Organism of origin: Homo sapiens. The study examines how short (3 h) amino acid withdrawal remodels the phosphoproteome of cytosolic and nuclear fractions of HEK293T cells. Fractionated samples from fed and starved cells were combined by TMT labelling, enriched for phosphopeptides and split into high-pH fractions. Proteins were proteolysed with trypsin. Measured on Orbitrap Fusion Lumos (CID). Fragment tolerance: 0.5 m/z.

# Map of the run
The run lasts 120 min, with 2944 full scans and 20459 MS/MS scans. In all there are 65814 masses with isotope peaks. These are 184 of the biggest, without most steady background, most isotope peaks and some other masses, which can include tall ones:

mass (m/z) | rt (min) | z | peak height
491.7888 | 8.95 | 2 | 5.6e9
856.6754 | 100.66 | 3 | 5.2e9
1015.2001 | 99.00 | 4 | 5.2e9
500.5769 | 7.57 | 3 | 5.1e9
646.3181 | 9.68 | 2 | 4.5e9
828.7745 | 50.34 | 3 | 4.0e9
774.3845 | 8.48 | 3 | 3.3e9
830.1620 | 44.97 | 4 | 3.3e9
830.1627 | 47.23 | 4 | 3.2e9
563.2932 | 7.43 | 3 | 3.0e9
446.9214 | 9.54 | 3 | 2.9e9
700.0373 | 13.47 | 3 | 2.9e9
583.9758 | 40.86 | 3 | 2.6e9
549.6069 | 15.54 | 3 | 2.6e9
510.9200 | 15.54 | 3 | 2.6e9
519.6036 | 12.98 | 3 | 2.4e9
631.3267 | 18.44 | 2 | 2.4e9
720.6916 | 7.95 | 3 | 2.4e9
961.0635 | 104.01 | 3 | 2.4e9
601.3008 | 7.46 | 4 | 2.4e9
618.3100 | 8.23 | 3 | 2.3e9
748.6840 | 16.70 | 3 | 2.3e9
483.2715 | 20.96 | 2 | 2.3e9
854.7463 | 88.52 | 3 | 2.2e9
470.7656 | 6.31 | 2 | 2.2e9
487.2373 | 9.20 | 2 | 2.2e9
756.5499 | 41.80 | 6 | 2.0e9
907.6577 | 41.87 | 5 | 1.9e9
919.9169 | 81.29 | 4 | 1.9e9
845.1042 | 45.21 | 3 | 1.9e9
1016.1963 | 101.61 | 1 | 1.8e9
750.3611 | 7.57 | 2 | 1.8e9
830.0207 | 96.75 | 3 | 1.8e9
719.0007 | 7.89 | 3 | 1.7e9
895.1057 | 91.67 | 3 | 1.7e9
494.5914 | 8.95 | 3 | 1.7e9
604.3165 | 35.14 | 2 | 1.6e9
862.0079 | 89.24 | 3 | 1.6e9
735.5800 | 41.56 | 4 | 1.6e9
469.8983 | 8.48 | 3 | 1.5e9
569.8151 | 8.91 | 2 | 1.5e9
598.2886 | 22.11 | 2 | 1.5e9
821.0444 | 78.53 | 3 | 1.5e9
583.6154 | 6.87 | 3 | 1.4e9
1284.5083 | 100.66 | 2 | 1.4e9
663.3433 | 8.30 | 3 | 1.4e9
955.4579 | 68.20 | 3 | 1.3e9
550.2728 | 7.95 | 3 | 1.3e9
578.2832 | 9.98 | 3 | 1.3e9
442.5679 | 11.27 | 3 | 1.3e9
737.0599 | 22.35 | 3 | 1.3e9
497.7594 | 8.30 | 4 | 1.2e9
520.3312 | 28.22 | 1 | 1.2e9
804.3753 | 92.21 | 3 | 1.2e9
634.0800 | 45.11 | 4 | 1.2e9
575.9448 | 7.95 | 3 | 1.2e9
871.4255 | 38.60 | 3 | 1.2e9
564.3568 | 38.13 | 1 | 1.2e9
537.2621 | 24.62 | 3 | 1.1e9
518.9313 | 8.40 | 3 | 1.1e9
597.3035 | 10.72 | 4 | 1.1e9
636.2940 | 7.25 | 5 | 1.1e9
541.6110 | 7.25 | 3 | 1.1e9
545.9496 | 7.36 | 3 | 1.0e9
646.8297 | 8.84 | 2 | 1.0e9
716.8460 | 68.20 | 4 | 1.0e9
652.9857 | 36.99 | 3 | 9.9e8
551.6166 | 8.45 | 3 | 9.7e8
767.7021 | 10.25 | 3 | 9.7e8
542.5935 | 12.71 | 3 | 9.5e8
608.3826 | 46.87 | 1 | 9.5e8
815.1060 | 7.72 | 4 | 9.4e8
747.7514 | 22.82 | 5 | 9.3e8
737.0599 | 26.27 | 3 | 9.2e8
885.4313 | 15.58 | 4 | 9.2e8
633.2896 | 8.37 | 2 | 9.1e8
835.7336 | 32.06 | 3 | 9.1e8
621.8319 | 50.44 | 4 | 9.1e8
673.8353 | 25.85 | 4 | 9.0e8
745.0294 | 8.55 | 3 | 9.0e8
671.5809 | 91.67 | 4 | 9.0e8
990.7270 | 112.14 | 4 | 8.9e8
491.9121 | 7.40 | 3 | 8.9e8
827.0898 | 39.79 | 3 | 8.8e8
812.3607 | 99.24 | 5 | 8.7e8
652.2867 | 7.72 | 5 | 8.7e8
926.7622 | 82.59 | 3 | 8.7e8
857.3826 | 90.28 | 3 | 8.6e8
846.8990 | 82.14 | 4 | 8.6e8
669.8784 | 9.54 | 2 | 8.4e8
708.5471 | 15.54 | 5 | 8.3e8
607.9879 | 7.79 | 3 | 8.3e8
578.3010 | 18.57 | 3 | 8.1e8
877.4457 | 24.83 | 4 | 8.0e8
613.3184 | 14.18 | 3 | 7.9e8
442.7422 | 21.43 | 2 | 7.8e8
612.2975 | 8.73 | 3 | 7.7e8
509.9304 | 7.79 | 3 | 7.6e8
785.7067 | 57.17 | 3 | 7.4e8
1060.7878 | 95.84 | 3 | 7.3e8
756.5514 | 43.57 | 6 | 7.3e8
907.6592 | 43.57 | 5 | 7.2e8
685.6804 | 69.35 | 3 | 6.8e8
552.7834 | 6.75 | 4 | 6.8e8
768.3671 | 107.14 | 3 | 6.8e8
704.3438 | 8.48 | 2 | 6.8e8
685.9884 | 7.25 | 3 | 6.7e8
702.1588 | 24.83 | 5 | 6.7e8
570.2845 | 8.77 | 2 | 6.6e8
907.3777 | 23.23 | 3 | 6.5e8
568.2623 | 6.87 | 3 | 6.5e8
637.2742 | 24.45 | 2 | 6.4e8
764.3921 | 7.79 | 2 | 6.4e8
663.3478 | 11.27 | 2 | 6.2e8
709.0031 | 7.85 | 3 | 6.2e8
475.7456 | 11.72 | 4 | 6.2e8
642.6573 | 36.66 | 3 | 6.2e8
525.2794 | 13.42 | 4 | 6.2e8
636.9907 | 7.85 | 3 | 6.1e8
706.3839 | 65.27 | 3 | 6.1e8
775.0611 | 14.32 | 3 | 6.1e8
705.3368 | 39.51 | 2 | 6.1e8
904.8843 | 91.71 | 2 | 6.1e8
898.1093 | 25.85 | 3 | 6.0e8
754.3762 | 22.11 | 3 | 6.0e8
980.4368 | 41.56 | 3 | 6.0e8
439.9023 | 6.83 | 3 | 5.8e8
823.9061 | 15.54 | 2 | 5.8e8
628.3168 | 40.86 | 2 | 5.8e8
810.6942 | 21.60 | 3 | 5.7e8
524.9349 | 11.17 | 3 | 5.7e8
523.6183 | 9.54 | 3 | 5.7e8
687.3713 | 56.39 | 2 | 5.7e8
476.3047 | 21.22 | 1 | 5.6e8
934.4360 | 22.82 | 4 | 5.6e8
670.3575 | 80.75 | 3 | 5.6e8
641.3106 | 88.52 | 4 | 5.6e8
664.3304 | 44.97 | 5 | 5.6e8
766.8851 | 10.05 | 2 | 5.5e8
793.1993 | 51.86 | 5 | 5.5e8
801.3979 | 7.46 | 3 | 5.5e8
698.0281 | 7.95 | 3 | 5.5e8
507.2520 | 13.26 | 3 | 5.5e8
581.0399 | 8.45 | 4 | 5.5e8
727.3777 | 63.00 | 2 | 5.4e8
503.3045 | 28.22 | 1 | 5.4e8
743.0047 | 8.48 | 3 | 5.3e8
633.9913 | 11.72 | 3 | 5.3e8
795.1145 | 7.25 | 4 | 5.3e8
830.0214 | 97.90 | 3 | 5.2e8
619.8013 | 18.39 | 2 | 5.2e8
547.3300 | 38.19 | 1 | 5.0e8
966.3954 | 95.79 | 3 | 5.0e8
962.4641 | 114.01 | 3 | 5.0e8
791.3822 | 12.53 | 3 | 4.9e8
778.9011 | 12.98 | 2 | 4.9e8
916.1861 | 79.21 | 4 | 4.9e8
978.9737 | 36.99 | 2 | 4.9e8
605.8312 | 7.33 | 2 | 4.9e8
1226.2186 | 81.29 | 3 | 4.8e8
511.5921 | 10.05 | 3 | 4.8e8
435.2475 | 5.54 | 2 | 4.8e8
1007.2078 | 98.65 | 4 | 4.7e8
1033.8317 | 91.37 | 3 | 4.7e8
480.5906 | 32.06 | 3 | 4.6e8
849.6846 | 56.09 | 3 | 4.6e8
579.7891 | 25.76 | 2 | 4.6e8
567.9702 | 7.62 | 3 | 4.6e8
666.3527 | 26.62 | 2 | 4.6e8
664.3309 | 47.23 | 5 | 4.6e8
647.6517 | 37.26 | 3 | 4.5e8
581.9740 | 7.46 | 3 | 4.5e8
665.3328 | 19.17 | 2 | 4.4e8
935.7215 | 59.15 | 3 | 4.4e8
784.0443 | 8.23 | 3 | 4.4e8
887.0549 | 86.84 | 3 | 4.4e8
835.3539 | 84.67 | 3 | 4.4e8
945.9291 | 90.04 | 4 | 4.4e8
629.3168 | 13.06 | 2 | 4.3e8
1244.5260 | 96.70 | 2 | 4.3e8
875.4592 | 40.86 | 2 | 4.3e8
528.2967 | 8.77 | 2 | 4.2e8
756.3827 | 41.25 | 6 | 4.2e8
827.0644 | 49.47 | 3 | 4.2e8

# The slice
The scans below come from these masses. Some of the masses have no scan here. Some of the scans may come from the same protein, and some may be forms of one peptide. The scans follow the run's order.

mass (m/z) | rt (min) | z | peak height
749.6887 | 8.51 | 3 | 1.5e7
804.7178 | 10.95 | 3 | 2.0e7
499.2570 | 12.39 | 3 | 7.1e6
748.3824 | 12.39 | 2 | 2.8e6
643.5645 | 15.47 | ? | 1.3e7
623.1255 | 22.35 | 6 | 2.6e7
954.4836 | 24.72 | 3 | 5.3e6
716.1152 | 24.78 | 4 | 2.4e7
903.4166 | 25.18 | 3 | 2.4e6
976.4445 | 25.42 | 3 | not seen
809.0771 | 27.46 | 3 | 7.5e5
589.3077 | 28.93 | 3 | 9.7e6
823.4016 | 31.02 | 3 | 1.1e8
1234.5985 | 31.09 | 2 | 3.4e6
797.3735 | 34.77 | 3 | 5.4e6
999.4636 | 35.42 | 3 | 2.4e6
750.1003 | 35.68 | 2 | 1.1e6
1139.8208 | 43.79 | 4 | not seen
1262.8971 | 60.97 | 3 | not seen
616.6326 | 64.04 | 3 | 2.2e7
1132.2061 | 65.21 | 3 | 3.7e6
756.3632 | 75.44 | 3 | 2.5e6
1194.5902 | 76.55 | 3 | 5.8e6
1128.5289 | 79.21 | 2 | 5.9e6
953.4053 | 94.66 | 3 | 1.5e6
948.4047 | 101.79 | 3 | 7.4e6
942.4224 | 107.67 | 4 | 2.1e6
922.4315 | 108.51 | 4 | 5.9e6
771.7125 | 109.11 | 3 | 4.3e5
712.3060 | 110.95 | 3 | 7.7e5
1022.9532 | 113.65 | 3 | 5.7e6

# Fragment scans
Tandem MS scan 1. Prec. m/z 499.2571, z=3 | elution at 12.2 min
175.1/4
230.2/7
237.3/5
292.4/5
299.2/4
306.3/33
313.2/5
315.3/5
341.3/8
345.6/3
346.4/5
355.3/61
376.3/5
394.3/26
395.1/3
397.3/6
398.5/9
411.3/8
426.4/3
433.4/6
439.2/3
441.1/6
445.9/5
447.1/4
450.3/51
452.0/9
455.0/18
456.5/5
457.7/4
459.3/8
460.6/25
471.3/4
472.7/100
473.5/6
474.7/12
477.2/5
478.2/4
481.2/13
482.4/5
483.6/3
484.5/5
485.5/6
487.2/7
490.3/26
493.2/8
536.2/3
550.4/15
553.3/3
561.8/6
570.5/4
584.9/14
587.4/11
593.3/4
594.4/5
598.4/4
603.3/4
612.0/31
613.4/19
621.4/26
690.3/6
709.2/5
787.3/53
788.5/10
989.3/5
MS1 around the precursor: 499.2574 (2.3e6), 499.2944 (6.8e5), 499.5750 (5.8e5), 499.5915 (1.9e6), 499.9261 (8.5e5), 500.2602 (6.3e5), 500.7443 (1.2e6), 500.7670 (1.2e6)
Proposed peptide: [TMT6plex]-S[Phospho]VGRPPGPYTR
How sure: firm, 99%
Matched peaks: y_1 175.1; y_3 439.2; y_4 536.2; y_5 593.3; y_6 690.3; y_7 787.3; y_7++ 394.3; y_8++ 472.7; y_10++ 550.4; b_1 397.3; b_3 553.3; b_4 709.2; b_7++ 481.2; b_2-H3PO4 398.5; b_4-H3PO4++ 306.3; b_9-H3PO4++ 561.8; p-H2O+++ 493.2; y_7 iso1 788.5

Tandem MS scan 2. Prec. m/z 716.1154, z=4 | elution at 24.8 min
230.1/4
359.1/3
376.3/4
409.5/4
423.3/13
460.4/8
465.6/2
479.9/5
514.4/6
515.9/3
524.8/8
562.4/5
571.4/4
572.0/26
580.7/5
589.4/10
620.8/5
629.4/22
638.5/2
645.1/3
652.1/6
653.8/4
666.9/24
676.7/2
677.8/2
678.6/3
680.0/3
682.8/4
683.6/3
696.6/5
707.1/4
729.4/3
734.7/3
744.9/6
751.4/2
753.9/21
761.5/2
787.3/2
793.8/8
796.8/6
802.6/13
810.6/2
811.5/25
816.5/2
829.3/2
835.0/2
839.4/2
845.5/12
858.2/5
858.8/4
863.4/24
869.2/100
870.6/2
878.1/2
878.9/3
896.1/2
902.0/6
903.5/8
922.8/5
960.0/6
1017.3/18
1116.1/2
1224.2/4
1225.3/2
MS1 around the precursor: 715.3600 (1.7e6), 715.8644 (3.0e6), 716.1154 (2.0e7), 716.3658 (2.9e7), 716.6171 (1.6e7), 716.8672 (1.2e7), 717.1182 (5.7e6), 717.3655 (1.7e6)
Proposed peptide: [TMT6plex]-EK[TMT6plex]EIS[Phospho]DDEAEEEK[TMT6plex]GEK[TMT6plex]
How sure: firm, 99%
Matched peaks: y_1 376.3; y_3 562.4; y_6++ 589.4; y_9++ 753.9; y_10++ 811.5; y_11++ 869.2; b_3 845.5; b_3++ 423.3; b_4++ 479.9; b_6++ 620.8; y_12-H3PO4++ 903.5; y_13-H3PO4++ 960.0; b_5-H3PO4++ 514.4; b_6-H3PO4++ 572.0; b_9-H3PO4++ 729.4; b_10-H3PO4++ 793.8; y_4++ or y_8+++ 460.4; b_7-H3PO4++ or y_12-H2O+++ 629.4; y_10-H2O++ or y_15-H3PO4+++ 802.6

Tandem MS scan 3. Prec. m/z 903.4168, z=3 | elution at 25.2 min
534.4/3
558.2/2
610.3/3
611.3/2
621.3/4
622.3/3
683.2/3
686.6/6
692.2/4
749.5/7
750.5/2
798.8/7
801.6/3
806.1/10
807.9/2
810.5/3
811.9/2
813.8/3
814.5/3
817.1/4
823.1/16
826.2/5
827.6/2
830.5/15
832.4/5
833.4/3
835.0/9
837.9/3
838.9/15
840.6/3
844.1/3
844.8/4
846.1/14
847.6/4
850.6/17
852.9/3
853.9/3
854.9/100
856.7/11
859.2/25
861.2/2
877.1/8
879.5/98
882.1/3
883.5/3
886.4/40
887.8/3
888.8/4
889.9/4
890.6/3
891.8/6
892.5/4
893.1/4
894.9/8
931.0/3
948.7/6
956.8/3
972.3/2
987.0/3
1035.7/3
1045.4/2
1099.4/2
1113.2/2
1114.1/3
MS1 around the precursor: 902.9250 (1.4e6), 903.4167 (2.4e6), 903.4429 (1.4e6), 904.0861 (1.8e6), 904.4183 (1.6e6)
Proposed peptide: [TMT6plex]-TEGTAHSSNTS[Phospho]DVDFTGASSAK[TMT6plex]
How sure: tentative, 40%
Runners-up: [TMT6plex]-TEGTAHSSNT[Phospho]SDVDFTGASSAK[TMT6plex] (speculative, 20%); [TMT6plex]-TEGTAHSS[Phospho]NTSDVDFTGASSAK[TMT6plex] (speculative, 15%); [TMT6plex]-TEGTAHS[Phospho]SNTSDVDFTGASSAK[TMT6plex] (speculative, 10%); another sequence or form (speculative, 15%)
Matched peaks, taking the likeliest candidate: y_3 534.4; y_7 850.6; y_14++ 854.9; b_14++ 856.7; y_14-H3PO4++ 806.1; y_14-H2O++ 846.1

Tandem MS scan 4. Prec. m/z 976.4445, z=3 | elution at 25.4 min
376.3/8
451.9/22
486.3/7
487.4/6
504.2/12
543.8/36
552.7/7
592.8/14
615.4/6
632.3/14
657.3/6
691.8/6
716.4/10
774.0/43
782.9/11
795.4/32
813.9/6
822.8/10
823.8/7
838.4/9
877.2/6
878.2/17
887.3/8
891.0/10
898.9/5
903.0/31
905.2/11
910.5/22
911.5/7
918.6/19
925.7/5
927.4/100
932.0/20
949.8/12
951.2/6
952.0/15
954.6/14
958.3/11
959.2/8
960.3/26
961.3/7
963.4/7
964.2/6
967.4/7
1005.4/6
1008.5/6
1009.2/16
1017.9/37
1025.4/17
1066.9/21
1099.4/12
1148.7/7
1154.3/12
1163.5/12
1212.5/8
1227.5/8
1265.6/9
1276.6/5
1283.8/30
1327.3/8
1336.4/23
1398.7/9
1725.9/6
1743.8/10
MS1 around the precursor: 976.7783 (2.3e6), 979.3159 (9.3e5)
Proposed peptide: [TMT6plex]-K[TMT6plex]SLDS[Phospho]DESEDEEDDYQQK[TMT6plex]
How sure: fair, 75%
Runners-up: [TMT6plex]-K[TMT6plex]S[Phospho]LDSDESEDEEDDYQQK[TMT6plex] (speculative, 20%)
Matched peaks, taking the likeliest candidate: y_1 376.3; y_2 504.2; y_3 632.3; y_4 795.4; y_5 910.5; y_6 1025.4; y_7 1154.3; y_8 1283.8; y_9 1398.7; y_12 1743.8; b_4++ 451.9; b_6++ 592.8; b_10++ 822.8; b_11++ 887.3; b_12++ 952.0; b_13++ 1009.2; b_14++ 1066.9; b_15++ 1148.7; b_16++ 1212.5; b_17++ 1276.6; y_3-NH3 615.4; y_6-NH3 1008.5; y_8-H2O 1265.6; b_6-H3PO4++ 543.8; b_9-H3PO4++ 716.4; b_10-H3PO4++ 774.0; b_10-H2O++ 813.9; b_11-H3PO4++ 838.4; b_12-H3PO4++ 903.0; b_13-H3PO4++ 960.3; b_14-H3PO4++ 1017.9; b_15-H3PO4++ 1099.4; b_16-H3PO4++ 1163.5; b_17-H3PO4++ 1227.5; y_5 iso1 911.5

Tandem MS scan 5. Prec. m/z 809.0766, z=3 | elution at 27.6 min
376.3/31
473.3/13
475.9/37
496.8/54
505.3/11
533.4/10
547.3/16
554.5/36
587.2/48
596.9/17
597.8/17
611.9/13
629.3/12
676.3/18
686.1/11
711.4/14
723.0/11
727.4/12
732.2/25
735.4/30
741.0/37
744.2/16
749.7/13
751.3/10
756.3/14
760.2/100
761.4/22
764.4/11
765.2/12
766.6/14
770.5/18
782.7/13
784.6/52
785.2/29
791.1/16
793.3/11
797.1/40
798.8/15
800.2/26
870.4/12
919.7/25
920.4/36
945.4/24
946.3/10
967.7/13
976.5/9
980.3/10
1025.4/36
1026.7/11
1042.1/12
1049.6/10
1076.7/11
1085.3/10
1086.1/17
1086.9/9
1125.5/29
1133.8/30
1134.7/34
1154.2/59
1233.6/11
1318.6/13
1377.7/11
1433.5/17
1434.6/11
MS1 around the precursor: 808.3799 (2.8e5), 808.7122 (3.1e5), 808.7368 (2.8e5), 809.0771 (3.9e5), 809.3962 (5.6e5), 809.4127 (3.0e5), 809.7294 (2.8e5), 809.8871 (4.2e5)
Proposed peptide: [TMT6plex]-IEDVGSDEEDDSGK[TMT6plex]DK[TMT6plex]
How sure: firm, 99%
Matched peaks: y_1 376.3; y_5++ 496.8; y_6++ 554.5; y_7++ 611.9; y_8++ 676.3; y_9++ 741.0; y_10++ 798.8; y_12++ 870.4; y_13++ 920.4; y_15++ 1042.1; b_3 587.2; b_7 945.4; b_10 1318.6; b_11 1433.5; b_15++ 1025.4; y_2-H2O or b_7++ 473.3; b_7 iso1 946.3; b_11 iso1 1434.6

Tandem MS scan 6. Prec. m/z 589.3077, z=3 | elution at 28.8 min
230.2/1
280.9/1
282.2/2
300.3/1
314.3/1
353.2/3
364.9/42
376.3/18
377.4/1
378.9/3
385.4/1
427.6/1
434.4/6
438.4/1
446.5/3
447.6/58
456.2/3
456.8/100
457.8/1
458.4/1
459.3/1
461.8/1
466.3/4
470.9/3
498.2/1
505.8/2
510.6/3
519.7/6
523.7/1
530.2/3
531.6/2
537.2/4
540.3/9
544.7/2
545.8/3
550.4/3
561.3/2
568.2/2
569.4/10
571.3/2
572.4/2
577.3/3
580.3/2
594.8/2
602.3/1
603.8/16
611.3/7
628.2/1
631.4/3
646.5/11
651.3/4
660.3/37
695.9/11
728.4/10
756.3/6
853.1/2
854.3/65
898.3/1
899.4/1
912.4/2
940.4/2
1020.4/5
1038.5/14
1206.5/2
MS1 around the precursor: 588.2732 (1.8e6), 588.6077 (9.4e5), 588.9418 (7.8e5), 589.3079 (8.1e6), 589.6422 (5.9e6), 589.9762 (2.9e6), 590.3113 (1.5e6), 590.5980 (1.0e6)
Proposed peptide: [TMT6plex]-SSGS[Phospho]PEPSPAIAK[TMT6plex]
How sure: tentative, 60%
Runners-up: [TMT6plex]-SS[Phospho]GSPEPSPAIAK[TMT6plex] (speculative, 25%); [TMT6plex]-S[Phospho]SGSPEPSPAIAK[TMT6plex] (speculative, 10%)
Matched peaks, taking the likeliest candidate: y_1 376.3; y_2 447.6; y_4 631.4; y_5 728.4; y_5++ 364.9; y_7++ 456.8; b_6 854.3; b_8 1038.5; b_10 1206.5; b_10++ 603.8; b_11++ 660.3; b_12++ 695.9; b_4-H3PO4 530.2; b_6-H3PO4 756.3; b_6-H3PO4++ 378.9; b_8-H3PO4 940.4; b_8-H2O 1020.4; b_8-H3PO4++ 470.9; b_10-H2O++ 594.8; b_11-H2O++ 651.3; y_1 iso1 377.4

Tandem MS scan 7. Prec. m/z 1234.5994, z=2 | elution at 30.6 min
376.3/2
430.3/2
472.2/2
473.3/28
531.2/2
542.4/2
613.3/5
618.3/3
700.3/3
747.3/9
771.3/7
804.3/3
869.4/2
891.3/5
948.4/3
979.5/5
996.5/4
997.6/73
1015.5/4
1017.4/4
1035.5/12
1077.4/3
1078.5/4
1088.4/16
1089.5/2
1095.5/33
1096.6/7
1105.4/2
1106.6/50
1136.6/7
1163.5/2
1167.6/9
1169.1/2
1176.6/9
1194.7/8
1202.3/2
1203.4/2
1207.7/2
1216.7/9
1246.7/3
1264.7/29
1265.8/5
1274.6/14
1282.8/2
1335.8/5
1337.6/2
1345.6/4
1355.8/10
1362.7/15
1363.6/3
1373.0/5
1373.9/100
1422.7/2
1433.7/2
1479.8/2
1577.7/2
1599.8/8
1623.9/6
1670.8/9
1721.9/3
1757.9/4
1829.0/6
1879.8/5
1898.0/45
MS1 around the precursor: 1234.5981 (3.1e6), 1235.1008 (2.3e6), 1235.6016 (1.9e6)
Proposed peptide: [TMT6plex]-AETSEGSGSAPAVPEASAS[Phospho]PK[TMT6plex]
How sure: firm, 99%
Matched peaks: y_1 376.3; y_2 473.3; y_6 869.4; y_8 1095.5; y_9 1194.7; y_11 1362.7; y_12 1433.7; y_14 1577.7; y_16 1721.9; b_2 430.3; b_3 531.2; b_4 618.3; b_5 747.3; b_6 804.3; b_7 891.3; b_8 948.4; b_9 1035.5; b_10 1106.6; b_12 1274.6; b_15 1599.8; b_16 1670.8; b_17 1757.9; b_18 1829.0; y_3-H3PO4 542.4; y_4-H3PO4 613.3; y_5-H3PO4 700.3; y_6-H3PO4 771.3; y_8-H3PO4 997.6; y_9-H3PO4 1096.6; y_9-H2O 1176.6; y_10-H3PO4 1167.6; y_11-H3PO4 1264.7; y_12-H3PO4 1335.8; y_13-H3PO4 1422.7; y_14-H3PO4 1479.8; y_16-H3PO4 1623.9; b_9-H2O 1017.4; b_10-H2O 1088.4; b_13-H2O 1355.8; b_19-H3PO4 1898.0; a_12 1246.7; y_11 iso1 1363.6

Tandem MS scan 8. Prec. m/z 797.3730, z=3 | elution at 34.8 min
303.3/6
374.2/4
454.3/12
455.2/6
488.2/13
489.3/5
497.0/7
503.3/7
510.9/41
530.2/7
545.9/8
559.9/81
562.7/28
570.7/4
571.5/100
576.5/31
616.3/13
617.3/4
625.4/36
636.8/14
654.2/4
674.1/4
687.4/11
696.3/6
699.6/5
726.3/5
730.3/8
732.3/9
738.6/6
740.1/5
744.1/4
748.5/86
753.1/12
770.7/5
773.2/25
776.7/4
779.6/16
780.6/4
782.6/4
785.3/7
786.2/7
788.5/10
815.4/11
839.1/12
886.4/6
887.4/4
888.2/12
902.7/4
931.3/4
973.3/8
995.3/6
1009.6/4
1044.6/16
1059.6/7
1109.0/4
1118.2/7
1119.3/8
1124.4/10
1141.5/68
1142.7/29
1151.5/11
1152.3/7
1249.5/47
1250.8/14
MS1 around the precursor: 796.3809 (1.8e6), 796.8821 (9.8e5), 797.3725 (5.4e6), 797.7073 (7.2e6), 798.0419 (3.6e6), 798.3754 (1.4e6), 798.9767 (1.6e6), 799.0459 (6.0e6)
Proposed peptide: [TMT6plex]-ADNPS[Phospho]PNLMPASAQAQNAQR
How sure: firm, 99%
Matched peaks: y_2 303.3; y_3 374.2; y_4 488.2; y_5 616.3; y_6 687.4; y_7 815.4; y_8 886.4; y_9 973.3; y_11 1141.5; y_11++ 571.5; y_12++ 636.8; b_3 530.2; b_8++ 559.9; b_9 1249.5; b_12++ 753.1; b_13++ 788.5; b_15++ 888.2; b_5-H3PO4 696.3; b_7-H3PO4++ 454.3; b_9-H3PO4 1151.5; b_13-H2O++ 779.6; b_15-H3PO4++ 839.1; b_19-H3PO4++ 1059.6; y_10 or b_18++ 1044.6; y_4 iso1 489.3; y_5 iso1 617.3; y_8 iso1 887.4; y_11 iso1 1142.7; b_9-H3PO4 iso1 1152.3

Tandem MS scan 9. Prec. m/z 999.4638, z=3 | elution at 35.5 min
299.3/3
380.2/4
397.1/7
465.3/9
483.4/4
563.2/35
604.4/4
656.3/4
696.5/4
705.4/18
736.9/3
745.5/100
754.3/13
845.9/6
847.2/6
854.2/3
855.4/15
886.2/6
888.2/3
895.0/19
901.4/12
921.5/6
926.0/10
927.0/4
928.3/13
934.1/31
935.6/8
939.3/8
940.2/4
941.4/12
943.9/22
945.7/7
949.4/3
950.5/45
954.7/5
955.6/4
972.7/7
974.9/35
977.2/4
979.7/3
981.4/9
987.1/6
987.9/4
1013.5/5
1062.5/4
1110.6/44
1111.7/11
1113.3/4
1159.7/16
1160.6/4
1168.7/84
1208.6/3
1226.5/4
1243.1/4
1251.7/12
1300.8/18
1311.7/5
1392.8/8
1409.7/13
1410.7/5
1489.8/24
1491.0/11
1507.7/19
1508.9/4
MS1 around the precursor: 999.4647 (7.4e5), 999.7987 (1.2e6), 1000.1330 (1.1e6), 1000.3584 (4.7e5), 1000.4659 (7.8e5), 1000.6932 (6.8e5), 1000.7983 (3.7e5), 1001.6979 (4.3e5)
Proposed peptide: [TMT6plex]-S[Phospho]PS[Phospho]PPTQHTGQPPGQPSAPSQLSAPR
How sure: speculative, 30%
Runners-up: [TMT6plex]-S[Phospho]PSPPTQHT[Phospho]GQPPGQPSAPSQLSAPR (speculative, 25%); [TMT6plex]-S[Phospho]PSPPT[Phospho]QHTGQPPGQPSAPSQLSAPR (speculative, 15%); [TMT6plex]-SPS[Phospho]PPTQHT[Phospho]GQPPGQPSAPSQLSAPR (speculative, 5%); another sequence or form (speculative, 25%)
Matched peaks, taking the likeliest candidate: y_10 1013.5; y_11 1110.6; y_14 1392.8; y_15 1489.8; y_15++ 745.5; y_23++ 1168.7; y_25++ 1300.8; b_1 397.1; b_5 855.4; b_11 1507.7; y_23-H2O++ 1159.7; y_24-H2O++ 1243.1; y_25-H3PO4++ 1251.7; b_3-H3PO4 563.2; b_11-H3PO4 1409.7; b_11-H3PO4++ 705.4; b_15-H3PO4++ 895.0; b_17-H3PO4++ 987.1; a_6 928.3; b_11++ or b_12-H3PO4++ 754.3; b_15++ or b_16-H3PO4++ 943.9; y_11 iso1 1111.7; b_11-H3PO4 iso1 1410.7; y_15 iso1 1491.0

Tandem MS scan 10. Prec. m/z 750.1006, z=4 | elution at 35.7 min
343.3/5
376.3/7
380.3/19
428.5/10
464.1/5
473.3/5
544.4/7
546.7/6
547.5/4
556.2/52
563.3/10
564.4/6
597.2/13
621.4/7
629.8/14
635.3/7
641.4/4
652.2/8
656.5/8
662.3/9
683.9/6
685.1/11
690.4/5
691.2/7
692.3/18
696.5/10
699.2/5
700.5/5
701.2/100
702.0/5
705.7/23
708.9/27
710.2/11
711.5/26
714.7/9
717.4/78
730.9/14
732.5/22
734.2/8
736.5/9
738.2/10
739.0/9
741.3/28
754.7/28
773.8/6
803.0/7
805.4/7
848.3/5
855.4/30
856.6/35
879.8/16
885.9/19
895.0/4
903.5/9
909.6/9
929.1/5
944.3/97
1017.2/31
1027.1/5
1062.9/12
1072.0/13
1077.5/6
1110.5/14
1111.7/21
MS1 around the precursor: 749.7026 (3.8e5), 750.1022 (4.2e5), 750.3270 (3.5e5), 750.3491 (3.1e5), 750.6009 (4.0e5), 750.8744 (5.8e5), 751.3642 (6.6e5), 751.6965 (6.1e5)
Proposed peptide: [TMT6plex]-S[Phospho]PS[Phospho]PPTQHTGQPPGQPSAPSQLSAPR picked at isotope +1
How sure: tentative, 60%
Runners-up: another sequence or form (tentative, 40%)
Matched peaks: y_3 343.3; y_8 855.4; y_11 1110.5; y_11++ 556.2; b_10++ 690.4; b_15++ 944.3; y_15-H2O++ 736.5; b_3-H3PO4 563.3; b_10-H3PO4++ 641.4; b_15-H3PO4++ 895.0

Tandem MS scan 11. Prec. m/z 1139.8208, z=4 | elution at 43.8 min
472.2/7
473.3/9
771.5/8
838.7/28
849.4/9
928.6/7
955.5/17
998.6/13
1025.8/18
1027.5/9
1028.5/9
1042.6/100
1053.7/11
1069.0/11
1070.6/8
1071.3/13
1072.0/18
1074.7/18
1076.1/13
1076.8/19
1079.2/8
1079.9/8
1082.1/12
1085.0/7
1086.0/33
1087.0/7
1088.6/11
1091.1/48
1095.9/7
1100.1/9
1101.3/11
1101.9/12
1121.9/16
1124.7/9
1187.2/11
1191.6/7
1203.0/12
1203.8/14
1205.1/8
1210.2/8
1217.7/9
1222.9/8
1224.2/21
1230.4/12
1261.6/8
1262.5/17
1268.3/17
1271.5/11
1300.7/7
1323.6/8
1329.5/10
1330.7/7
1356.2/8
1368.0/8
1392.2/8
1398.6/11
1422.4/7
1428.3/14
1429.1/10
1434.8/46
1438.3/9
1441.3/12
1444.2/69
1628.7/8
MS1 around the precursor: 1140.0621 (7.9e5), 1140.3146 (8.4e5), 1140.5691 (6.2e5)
Proposed peptide: not identified

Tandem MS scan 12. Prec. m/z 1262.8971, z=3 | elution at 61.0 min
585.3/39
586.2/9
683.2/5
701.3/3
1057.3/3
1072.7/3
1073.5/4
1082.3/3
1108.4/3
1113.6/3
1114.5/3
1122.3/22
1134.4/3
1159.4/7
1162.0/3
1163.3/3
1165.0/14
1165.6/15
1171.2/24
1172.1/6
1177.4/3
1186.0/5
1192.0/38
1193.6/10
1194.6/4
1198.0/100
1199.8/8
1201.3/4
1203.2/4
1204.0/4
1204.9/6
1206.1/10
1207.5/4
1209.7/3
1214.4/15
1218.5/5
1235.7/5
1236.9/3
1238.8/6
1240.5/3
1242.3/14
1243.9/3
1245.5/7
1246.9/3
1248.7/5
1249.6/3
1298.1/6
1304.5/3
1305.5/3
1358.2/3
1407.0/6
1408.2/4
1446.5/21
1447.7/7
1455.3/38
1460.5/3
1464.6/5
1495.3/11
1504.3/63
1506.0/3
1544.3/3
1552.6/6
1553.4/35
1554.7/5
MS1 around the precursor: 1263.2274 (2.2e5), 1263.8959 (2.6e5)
Proposed peptide: [TMT6plex]-QSGT[Phospho]PPGMGAPGVPGAAGVGGAGGREPS[Phospho]TAS[Phospho]GGGQLNR
How sure: speculative, 25%
Runners-up: [TMT6plex]-QSGT[Phospho]PPGMGAPGVPGAAGVGGAGGREPS[Phospho]T[Phospho]ASGGGQLNR (speculative, 15%); [TMT6plex]-QSGT[Phospho]PPGMGAPGVPGAAGVGGAGGREPST[Phospho]AS[Phospho]GGGQLNR (speculative, 15%); [TMT6plex]-QS[Phospho]GTPPGMGAPGVPGAAGVGGAGGREPS[Phospho]TAS[Phospho]GGGQLNR (speculative, 15%); another sequence or form (speculative, 30%)
Matched peaks, taking the likeliest candidate: y_7 701.3; y_11 1207.5; y_12 1304.5; y_25++ 1171.2; y_33++ 1504.3; y_34++ 1552.6; b_13 1446.5; b_25++ 1177.4; b_26++ 1242.3; y_24-H3PO4++ 1073.5; y_27-H3PO4++ 1199.8; b_4-H3PO4 585.3; b_9 or y_24++ 1122.3; y_32++ or y_33-H3PO4++ 1455.3; b_4-H3PO4 iso1 586.2; y_12 iso1 1305.5

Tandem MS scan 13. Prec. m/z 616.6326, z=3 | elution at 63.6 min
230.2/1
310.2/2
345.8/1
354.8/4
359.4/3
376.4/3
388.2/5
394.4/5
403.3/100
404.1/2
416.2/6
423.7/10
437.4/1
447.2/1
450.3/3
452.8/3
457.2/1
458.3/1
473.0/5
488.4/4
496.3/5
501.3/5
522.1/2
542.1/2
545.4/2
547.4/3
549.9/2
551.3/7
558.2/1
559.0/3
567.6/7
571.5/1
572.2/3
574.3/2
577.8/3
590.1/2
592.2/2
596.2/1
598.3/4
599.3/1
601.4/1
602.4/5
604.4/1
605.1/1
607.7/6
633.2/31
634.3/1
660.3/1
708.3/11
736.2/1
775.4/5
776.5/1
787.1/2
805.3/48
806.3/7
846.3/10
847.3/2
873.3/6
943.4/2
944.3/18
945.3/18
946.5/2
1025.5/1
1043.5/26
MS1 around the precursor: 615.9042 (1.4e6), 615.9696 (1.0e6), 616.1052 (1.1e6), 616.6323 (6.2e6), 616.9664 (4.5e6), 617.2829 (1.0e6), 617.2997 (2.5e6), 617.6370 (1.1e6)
Proposed peptide: [TMT6plex]-T[Phospho]FSLDAVPPDHSPR
How sure: fair, 65%
Runners-up: [TMT6plex]-TFS[Phospho]LDAVPPDHSPR (speculative, 35%)
Matched peaks, taking the likeliest candidate: y_4 496.3; y_6 708.3; y_6++ 354.8; y_7 805.3; y_7++ 403.3; y_8++ 452.8; y_9++ 488.4; y_11++ 602.4; b_5 873.3; b_6 944.3; b_7 1043.5; b_3-H3PO4 547.4; b_5-H3PO4 775.4; b_6-H3PO4 846.3; b_6-H3PO4++ 423.7; b_5-H3PO4 iso1 776.5; y_7 iso1 806.3; b_6-H3PO4 iso1 847.3

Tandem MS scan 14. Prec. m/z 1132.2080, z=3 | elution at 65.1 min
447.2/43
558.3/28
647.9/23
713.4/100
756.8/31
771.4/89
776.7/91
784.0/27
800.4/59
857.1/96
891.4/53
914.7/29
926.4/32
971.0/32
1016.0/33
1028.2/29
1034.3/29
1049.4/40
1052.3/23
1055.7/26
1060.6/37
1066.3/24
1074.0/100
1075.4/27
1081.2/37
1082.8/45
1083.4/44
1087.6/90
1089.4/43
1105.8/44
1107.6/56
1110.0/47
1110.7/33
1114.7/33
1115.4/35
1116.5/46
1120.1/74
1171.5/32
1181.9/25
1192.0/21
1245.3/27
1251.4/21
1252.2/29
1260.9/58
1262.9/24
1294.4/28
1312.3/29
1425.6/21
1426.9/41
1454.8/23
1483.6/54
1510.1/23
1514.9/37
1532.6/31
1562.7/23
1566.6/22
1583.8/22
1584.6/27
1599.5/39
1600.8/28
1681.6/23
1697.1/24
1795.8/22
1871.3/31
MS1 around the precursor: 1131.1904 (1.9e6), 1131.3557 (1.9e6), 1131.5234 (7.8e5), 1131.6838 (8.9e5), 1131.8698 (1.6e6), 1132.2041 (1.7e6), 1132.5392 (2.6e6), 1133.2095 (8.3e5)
Proposed peptide: [TMT6plex]-TPTGNAPSSES[Phospho]DIDISSPNVSHDESIAK[TMT6plex] picked at isotope +1
How sure: tentative, 50%
Runners-up: [TMT6plex]-TPTGNAPSS[Phospho]ESDIDISSPNVSHDESIAK[TMT6plex] picked at isotope +1 (speculative, 25%); [TMT6plex]-TPTGNAPS[Phospho]SESDIDISSPNVSHDESIAK[TMT6plex] picked at isotope +1 (speculative, 20%)
Matched peaks, taking the likeliest candidate: y_2 447.2; y_6 891.4; y_8 1115.4; y_11++ 713.4; y_13++ 800.4; y_14++ 857.1; y_15++ 914.7; y_16++ 971.0; y_16+++ 647.9; y_22++ 1312.3; y_26++ 1483.6; y_27++ 1532.6; b_6 771.4; b_10 1171.5; b_13 1566.6; b_14 1681.6; b_22++ 1252.2; b_27++ 1510.1; b_14-H3PO4 1583.8; y_8++ or a_4 558.3

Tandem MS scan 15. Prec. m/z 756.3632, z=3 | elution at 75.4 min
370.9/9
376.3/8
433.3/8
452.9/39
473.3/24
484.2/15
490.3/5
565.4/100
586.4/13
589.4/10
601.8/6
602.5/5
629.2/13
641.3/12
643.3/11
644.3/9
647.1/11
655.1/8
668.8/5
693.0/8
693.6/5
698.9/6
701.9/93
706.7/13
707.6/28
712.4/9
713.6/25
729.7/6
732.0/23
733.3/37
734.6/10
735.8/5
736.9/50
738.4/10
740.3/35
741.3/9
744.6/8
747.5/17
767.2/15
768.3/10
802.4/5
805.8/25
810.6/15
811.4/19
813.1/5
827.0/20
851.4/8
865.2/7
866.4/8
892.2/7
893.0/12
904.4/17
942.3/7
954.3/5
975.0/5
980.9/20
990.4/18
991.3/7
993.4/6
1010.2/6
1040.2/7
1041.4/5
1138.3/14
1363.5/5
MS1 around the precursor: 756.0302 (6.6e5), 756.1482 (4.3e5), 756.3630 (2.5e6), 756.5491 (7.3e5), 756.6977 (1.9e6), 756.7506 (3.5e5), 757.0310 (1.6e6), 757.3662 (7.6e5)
Proposed peptide: [Acetyl]-MNPVYS[Phospho]PVQPGAPYGNPK[TMT6plex]
How sure: firm, 98%
Matched peaks: y_1 376.3; y_2 473.3; y_6 904.4; y_6++ 452.9; y_9++ 565.4; y_15++ 942.3; y_16++ 990.4; b_4 484.2; b_8 1010.2; b_9 1138.3; b_12 1363.5; b_8-NH3 993.4; b_5-H2O or y_10++ 629.2; b_5 or b_11++ 647.1

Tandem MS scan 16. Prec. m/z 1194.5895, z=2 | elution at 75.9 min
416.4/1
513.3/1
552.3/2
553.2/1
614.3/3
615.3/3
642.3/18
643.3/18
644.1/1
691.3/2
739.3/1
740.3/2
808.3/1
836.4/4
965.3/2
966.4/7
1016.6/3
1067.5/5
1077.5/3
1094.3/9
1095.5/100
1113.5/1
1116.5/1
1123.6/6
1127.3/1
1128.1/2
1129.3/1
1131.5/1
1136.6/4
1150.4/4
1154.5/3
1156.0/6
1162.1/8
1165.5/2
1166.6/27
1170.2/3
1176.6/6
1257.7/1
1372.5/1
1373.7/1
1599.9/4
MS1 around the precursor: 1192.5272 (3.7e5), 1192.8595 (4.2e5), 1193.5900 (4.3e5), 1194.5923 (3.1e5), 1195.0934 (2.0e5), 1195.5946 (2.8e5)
Proposed peptide: [TMT6plex]-QYTS[Phospho]PEEIDAQLQAEK[TMT6plex]
How sure: fair, 80%
Runners-up: [TMT6plex]-QYT[Phospho]SPEEIDAQLQAEK[TMT6plex] (speculative, 10%)
Matched peaks, taking the likeliest candidate: y_7 1016.6; y_12 1599.9; b_4-H3PO4 691.3

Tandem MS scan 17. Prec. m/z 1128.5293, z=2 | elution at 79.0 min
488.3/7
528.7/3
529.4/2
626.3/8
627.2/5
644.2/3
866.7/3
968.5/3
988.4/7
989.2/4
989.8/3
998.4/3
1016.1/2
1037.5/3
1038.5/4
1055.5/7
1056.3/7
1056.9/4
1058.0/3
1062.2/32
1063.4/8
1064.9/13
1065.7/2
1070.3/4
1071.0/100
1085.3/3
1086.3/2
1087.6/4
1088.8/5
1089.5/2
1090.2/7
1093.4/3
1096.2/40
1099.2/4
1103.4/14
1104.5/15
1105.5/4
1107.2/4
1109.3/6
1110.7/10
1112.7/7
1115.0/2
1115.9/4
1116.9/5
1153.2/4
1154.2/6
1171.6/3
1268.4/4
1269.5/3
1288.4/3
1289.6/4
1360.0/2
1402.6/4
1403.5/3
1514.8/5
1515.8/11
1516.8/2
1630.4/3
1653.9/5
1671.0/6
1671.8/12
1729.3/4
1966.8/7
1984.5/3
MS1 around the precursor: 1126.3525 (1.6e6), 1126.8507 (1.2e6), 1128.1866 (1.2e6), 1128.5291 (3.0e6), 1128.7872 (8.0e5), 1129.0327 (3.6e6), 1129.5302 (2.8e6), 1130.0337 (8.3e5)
Proposed peptide: [TMT6plex]-LLSSNEDDANILSS[Phospho]PTDR
How sure: fair, 75%
Runners-up: [TMT6plex]-LLSSNEDDANILS[Phospho]SPTDR (speculative, 10%)
Matched peaks, taking the likeliest candidate: y_4 488.3; y_8 968.5; y_11 1268.4; b_7 988.4; b_8 1103.4; b_10 1288.4; b_12 1514.8; b_16 1966.8; y_6-H3PO4 644.2; y_10-H3PO4 1055.5; b_8-H2O 1085.3; b_7 iso1 989.2; y_11 iso1 1269.5

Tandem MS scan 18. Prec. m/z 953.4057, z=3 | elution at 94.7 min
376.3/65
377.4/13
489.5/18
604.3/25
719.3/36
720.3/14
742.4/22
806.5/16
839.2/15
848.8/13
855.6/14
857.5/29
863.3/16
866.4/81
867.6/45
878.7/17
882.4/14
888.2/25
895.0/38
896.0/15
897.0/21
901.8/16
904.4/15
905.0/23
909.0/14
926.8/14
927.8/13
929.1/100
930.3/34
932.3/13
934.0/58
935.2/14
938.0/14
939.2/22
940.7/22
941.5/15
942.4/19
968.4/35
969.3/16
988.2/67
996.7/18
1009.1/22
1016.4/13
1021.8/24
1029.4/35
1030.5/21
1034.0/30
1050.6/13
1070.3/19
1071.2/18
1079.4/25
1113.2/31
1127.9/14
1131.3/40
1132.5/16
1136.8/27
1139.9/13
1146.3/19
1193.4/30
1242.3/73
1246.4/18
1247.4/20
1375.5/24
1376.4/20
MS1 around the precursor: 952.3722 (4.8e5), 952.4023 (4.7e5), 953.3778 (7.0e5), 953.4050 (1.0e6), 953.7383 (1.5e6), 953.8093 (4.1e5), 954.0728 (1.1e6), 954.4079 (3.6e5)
Proposed peptide: [TMT6plex]-EM[Oxidation]FDAEYDEGES[Phospho]TYFDDLK[TMT6plex]
How sure: fair, 75%
Runners-up: [TMT6plex]-EM[Oxidation]FDAEYDEGEST[Phospho]YFDDLK[TMT6plex] (speculative, 20%)
Matched peaks, taking the likeliest candidate: y_1 376.3; y_3 604.3; y_4 719.3; y_5 866.4; y_6 1029.4; y_10++ 742.4; b_6 968.4; b_7 1131.3; b_8 1246.4; b_9 1375.5; b_15++ 1070.3; b_18++ 1242.3; y_13-H3PO4++ 897.0; b_15-H3PO4++ 1021.8; b_16-H3PO4++ 1079.4; b_17-H3PO4++ 1136.8; b_18-H3PO4++ 1193.4; b_14++ or y_15-H3PO4++ 996.7; b_16++ or y_17-H3PO4++ 1127.9; y_1 iso1 377.4; y_4 iso1 720.3; y_5 iso1 867.6; b_6 iso1 969.3; y_6 iso1 1030.5; b_7 iso1 1132.5; b_9 iso1 1376.4

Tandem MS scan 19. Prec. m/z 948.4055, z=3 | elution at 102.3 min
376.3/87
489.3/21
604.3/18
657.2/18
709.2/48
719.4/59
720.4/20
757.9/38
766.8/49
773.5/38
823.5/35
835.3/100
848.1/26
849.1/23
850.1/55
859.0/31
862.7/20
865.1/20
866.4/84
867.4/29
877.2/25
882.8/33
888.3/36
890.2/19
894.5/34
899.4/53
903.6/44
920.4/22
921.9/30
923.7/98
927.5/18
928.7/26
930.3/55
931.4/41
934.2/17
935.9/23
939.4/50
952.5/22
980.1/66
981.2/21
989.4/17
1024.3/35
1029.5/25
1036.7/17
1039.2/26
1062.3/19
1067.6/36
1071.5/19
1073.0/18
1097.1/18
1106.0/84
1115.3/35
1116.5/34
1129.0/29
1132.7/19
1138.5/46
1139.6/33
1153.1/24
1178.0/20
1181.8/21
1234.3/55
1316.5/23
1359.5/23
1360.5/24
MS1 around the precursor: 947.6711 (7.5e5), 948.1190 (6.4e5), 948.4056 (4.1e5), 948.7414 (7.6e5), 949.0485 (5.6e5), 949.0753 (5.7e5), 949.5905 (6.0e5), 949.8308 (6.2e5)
Proposed peptide: [TMT6plex]-EMFDAEYDEGES[Phospho]TYFDDLK[TMT6plex] picked at isotope +1
How sure: tentative, 60%
Runners-up: [TMT6plex]-EMFDAEYDEGEST[Phospho]YFDDLK[TMT6plex] picked at isotope +1 (speculative, 35%); [TMT6plex]-EMFDAEYDEGESTY[Phospho]FDDLK[TMT6plex] picked at isotope +1 (speculative, 5%)
Matched peaks, taking the likeliest candidate: y_1 376.3; y_2 489.3; y_3 604.3; y_4 719.4; y_5 866.4; y_6 1029.5; b_5 823.5; b_6 952.5; b_7 1115.3; b_9 1359.5; b_10++ 709.2; b_11++ 773.5; b_14++ 989.4; b_15++ 1062.3; b_18++ 1234.3; b_14-H2O++ 980.1; y_4 iso1 720.4; y_5 iso1 867.4; b_9 iso1 1360.5

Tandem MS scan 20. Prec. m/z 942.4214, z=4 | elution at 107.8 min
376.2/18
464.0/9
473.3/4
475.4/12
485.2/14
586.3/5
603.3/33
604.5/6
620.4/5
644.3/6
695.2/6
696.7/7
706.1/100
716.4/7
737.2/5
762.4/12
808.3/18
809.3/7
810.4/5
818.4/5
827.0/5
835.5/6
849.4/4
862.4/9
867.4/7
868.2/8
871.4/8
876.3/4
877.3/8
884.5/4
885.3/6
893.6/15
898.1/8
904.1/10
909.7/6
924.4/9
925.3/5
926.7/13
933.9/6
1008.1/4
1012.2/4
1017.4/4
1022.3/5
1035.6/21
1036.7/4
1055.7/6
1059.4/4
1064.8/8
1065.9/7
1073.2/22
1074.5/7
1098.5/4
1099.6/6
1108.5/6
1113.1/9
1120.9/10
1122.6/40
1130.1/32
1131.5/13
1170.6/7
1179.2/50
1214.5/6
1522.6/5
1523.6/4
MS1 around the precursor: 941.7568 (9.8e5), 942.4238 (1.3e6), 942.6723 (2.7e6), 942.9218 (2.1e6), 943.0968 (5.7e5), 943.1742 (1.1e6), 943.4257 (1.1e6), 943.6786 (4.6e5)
Proposed peptide: [TMT6plex]-NIS[Phospho]S[Phospho]DDS[Phospho]EDGLDDSNPLLPQSGDPLIQVK[TMT6plex]
How sure: fair, 75%
Runners-up: [TMT6plex]-NIS[Phospho]S[Phospho]DDSEDGLDDS[Phospho]NPLLPQSGDPLIQVK[TMT6plex] (speculative, 5%); another sequence or form (speculative, 20%)
Matched peaks, taking the likeliest candidate: y_1 376.2; y_2 475.4; y_3 603.3; y_4 716.4; y_6 926.7; y_6++ 464.0; y_8 1098.5; y_11++ 706.1; y_12++ 762.4; y_15++ 924.4; b_17++ 1122.6; b_18++ 1179.2; b_5-H3PO4 808.3; b_17-H3PO4++ 1073.2; b_18-H3PO4++ 1130.1; y_3 iso1 604.5; b_5-H3PO4 iso1 809.3

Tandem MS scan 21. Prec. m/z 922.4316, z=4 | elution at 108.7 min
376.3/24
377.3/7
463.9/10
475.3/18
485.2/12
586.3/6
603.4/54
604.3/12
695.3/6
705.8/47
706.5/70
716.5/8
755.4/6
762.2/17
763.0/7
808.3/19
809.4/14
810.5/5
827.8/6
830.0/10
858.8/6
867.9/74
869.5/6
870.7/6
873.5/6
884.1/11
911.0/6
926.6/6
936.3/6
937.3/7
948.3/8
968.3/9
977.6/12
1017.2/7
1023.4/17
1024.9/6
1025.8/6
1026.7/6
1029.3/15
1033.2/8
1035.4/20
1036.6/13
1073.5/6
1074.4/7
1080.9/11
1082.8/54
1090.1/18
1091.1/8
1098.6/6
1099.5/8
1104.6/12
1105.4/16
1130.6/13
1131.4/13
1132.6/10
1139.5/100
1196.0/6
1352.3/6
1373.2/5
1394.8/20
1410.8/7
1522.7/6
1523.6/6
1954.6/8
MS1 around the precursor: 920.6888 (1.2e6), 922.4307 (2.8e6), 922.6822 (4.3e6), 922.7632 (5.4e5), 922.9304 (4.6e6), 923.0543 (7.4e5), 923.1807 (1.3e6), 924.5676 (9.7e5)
Proposed peptide: [TMT6plex]-NIS[Phospho]S[Phospho]DDSEDGLDDSNPLLPQSGDPLIQVK[TMT6plex]
How sure: speculative, 35%
Runners-up: [TMT6plex]-NIS[Phospho]SDDS[Phospho]EDGLDDSNPLLPQSGDPLIQVK[TMT6plex] (speculative, 35%); [TMT6plex]-NISS[Phospho]DDS[Phospho]EDGLDDSNPLLPQSGDPLIQVK[TMT6plex] (speculative, 20%); [TMT6plex]-NIS[Phospho]SDDSEDGLDDS[Phospho]NPLLPQSGDPLIQVK[TMT6plex] (speculative, 5%)
Matched peaks, taking the likeliest candidate: y_1 376.3; y_2 475.3; y_3 603.4; y_4 716.5; y_6 926.6; y_6++ 463.9; y_8 1098.6; y_11 1410.8; y_14++ 867.9; b_9 1352.3; b_11 1522.7; b_15++ 977.6; y_3-NH3 586.3; b_5-H3PO4 808.3; b_17-H2O++ 1073.5; b_18-H3PO4++ 1090.1; y_12++ or b_11++ 762.2; y_16++ or b_15-H2O++ 968.3; b_17++ or y_18++ 1082.8; y_1 iso1 377.3; y_3 iso1 604.3; b_11 iso1 1523.6

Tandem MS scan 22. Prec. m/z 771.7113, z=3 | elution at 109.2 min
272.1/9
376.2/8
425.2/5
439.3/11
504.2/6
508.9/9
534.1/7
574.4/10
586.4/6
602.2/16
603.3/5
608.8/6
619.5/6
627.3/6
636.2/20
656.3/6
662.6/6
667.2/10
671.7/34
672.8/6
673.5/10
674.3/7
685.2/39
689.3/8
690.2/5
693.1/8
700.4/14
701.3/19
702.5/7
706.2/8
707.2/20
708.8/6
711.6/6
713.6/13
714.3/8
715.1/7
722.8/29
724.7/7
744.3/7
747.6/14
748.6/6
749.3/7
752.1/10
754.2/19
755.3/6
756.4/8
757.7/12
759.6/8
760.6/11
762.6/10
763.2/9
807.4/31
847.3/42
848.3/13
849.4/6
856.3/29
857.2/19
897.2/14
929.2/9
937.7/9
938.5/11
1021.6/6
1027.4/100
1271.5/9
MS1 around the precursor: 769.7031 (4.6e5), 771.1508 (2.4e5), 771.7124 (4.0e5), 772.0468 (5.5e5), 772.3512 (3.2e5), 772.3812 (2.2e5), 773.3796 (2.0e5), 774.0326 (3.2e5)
Proposed peptide: [TMT6plex]-DLIEFPPDDIEVVYS[Phospho]PR
How sure: firm, 99%
Matched peaks: y_2 272.1; y_3 439.3; y_4 602.2; y_5 701.3; y_11++ 685.2; b_4 700.4; b_11++ 757.7; b_13++ 856.3; b_14++ 938.5; y_4-H3PO4 504.2; y_12-H2O++ 724.7; b_9-H2O++ 627.3; b_9++ or y_11-H3PO4++ 636.2; y_13++ or b_12++ 807.4; b_13-H2O++ or b_5 847.3; b_14-H2O++ or y_7 929.2; b_9 or y_11-H3PO4 1271.5

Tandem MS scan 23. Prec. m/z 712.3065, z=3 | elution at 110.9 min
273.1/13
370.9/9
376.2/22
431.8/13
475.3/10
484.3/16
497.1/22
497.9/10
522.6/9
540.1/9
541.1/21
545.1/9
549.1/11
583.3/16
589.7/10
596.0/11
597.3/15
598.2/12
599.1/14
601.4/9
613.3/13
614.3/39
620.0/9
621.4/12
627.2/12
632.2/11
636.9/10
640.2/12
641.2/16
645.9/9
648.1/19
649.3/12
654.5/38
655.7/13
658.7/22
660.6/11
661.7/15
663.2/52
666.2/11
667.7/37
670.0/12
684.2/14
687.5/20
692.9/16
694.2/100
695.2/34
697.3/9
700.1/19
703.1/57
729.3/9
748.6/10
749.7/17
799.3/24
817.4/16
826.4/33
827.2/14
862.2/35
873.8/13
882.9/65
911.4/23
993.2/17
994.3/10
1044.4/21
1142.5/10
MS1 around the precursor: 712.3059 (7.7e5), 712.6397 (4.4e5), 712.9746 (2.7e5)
Proposed peptide: [TMT6plex]-TSEEWMSDLDDLLGS[Phospho]Q
How sure: good, 90%
Matched peaks: y_3 370.9; y_4 484.3; y_5 597.3; y_10 1142.5; b_5 862.2; b_9++ 654.5; b_12++ 826.4; b_13++ 882.9; b_14++ 911.4; y_3-H3PO4 273.1; y_6-H3PO4 614.3; y_7-H3PO4 729.3

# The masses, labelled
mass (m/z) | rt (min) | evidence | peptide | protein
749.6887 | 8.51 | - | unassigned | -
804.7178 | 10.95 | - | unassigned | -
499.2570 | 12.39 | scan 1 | [TMT6plex]-S[Phospho]VGRPPGPYTR | MTF2
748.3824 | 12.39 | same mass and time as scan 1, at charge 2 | [TMT6plex]-S[Phospho]VGRPPGPYTR | MTF2
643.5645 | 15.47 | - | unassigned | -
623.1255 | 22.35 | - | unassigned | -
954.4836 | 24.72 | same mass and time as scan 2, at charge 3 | [TMT6plex]-EK[TMT6plex]EIS[Phospho]DDEAEEEK[TMT6plex]GEK[TMT6plex] | HSP90AB1
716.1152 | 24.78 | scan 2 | [TMT6plex]-EK[TMT6plex]EIS[Phospho]DDEAEEEK[TMT6plex]GEK[TMT6plex] | HSP90AB1
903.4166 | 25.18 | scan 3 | [TMT6plex]-TEGTAHSSNTS[Phospho]DVDFTGASSAK[TMT6plex] (site uncertain) | MTF2
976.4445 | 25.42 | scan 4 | [TMT6plex]-K[TMT6plex]SLDS[Phospho]DESEDEEDDYQQK[TMT6plex] (site uncertain) | PDAP1
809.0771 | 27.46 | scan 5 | [TMT6plex]-IEDVGSDEEDDSGK[TMT6plex]DK[TMT6plex] | HSP90AB1 (or a close relative)
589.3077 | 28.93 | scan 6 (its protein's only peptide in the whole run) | [TMT6plex]-SSGS[Phospho]PEPSPAIAK[TMT6plex] (site uncertain) | DCAF15 (rests on one peptide)
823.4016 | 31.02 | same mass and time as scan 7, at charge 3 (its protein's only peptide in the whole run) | [TMT6plex]-AETSEGSGSAPAVPEASAS[Phospho]PK[TMT6plex] | MECP2 (rests on one peptide)
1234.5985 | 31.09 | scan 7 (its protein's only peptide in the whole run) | [TMT6plex]-AETSEGSGSAPAVPEASAS[Phospho]PK[TMT6plex] | MECP2 (rests on one peptide)
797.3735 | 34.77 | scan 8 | [TMT6plex]-ADNPS[Phospho]PNLMPASAQAQNAQR | MAML1
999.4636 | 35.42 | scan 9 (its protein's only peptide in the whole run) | [TMT6plex]-S[Phospho]PS[Phospho]PPTQHTGQPPGQPSAPSQLSAPR (only a guess) | ARHGAP17, if the peptide is right (rests on one peptide)
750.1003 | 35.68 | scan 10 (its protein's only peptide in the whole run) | [TMT6plex]-S[Phospho]PS[Phospho]PPTQHTGQPPGQPSAPSQLSAPR picked at isotope +1 (uncertain) | ARHGAP17, if the peptide is right (rests on one peptide)
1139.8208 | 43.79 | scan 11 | unassigned | -
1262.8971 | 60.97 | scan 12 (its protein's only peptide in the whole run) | [TMT6plex]-QSGT[Phospho]PPGMGAPGVPGAAGVGGAGGREPS[Phospho]TAS[Phospho]GGGQLNR (only a guess) | RELCH, if the peptide is right (rests on one peptide)
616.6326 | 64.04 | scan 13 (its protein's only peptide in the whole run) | [TMT6plex]-T[Phospho]FSLDAVPPDHSPR (site uncertain) | RTKN (rests on one peptide)
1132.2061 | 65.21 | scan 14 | [TMT6plex]-TPTGNAPSSES[Phospho]DIDISSPNVSHDESIAK[TMT6plex] picked at isotope +1 (site uncertain) | KAT7
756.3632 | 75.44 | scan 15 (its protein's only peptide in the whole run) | [Acetyl]-MNPVYS[Phospho]PVQPGAPYGNPK[TMT6plex] | FAM168A (rests on one peptide)
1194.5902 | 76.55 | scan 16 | [TMT6plex]-QYTS[Phospho]PEEIDAQLQAEK[TMT6plex] (site uncertain) | PDAP1
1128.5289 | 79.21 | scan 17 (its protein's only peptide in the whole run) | [TMT6plex]-LLSSNEDDANILSS[Phospho]PTDR (site uncertain) | MED24 (rests on one peptide)
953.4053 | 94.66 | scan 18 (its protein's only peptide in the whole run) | [TMT6plex]-EM[Oxidation]FDAEYDEGES[Phospho]TYFDDLK[TMT6plex] (site uncertain) | BMS1 (rests on one peptide)
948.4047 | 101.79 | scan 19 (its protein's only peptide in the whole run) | [TMT6plex]-EMFDAEYDEGES[Phospho]TYFDDLK[TMT6plex] picked at isotope +1 (site uncertain) | BMS1 (rests on one peptide)
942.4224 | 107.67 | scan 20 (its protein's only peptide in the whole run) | [TMT6plex]-NIS[Phospho]S[Phospho]DDS[Phospho]EDGLDDSNPLLPQSGDPLIQVK[TMT6plex] (uncertain) | INO80, if the peptide is right (rests on one peptide)
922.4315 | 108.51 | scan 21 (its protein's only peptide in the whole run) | [TMT6plex]-NIS[Phospho]S[Phospho]DDSEDGLDDSNPLLPQSGDPLIQVK[TMT6plex] (site uncertain) | INO80 (rests on one peptide)
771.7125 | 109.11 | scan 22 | [TMT6plex]-DLIEFPPDDIEVVYS[Phospho]PR | DOCK7
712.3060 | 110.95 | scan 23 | [TMT6plex]-TSEEWMSDLDDLLGS[Phospho]Q | MAML1
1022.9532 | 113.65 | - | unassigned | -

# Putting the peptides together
- Scans 1 and 3: 2 peptides of Metal-response element-binding transcription factor 2 (MTF2, Q9Y483). These scans cover residues 401-411 and 442-463 of its 593 residues.
- Scans 2 and 5: 2 peptides of Heat shock protein HSP 90-beta (HSP90AB1, P08238). These scans cover residues 222-237 and 250-265 of its 724 residues. 1 of the peptides could also come from a close relative.
- Scans 4 and 16: 2 peptides of 28 kDa heat- and acid-stable phosphoprotein (PDAP1, Q13442). These scans cover residues 16-31 and 56-73 of its 181 residues.
- Scans 8 and 23: 2 peptides of Mastermind-like protein 1 (MAML1, Q92585). These scans cover residues 356-375 and 1001-1016 of its 1016 residues.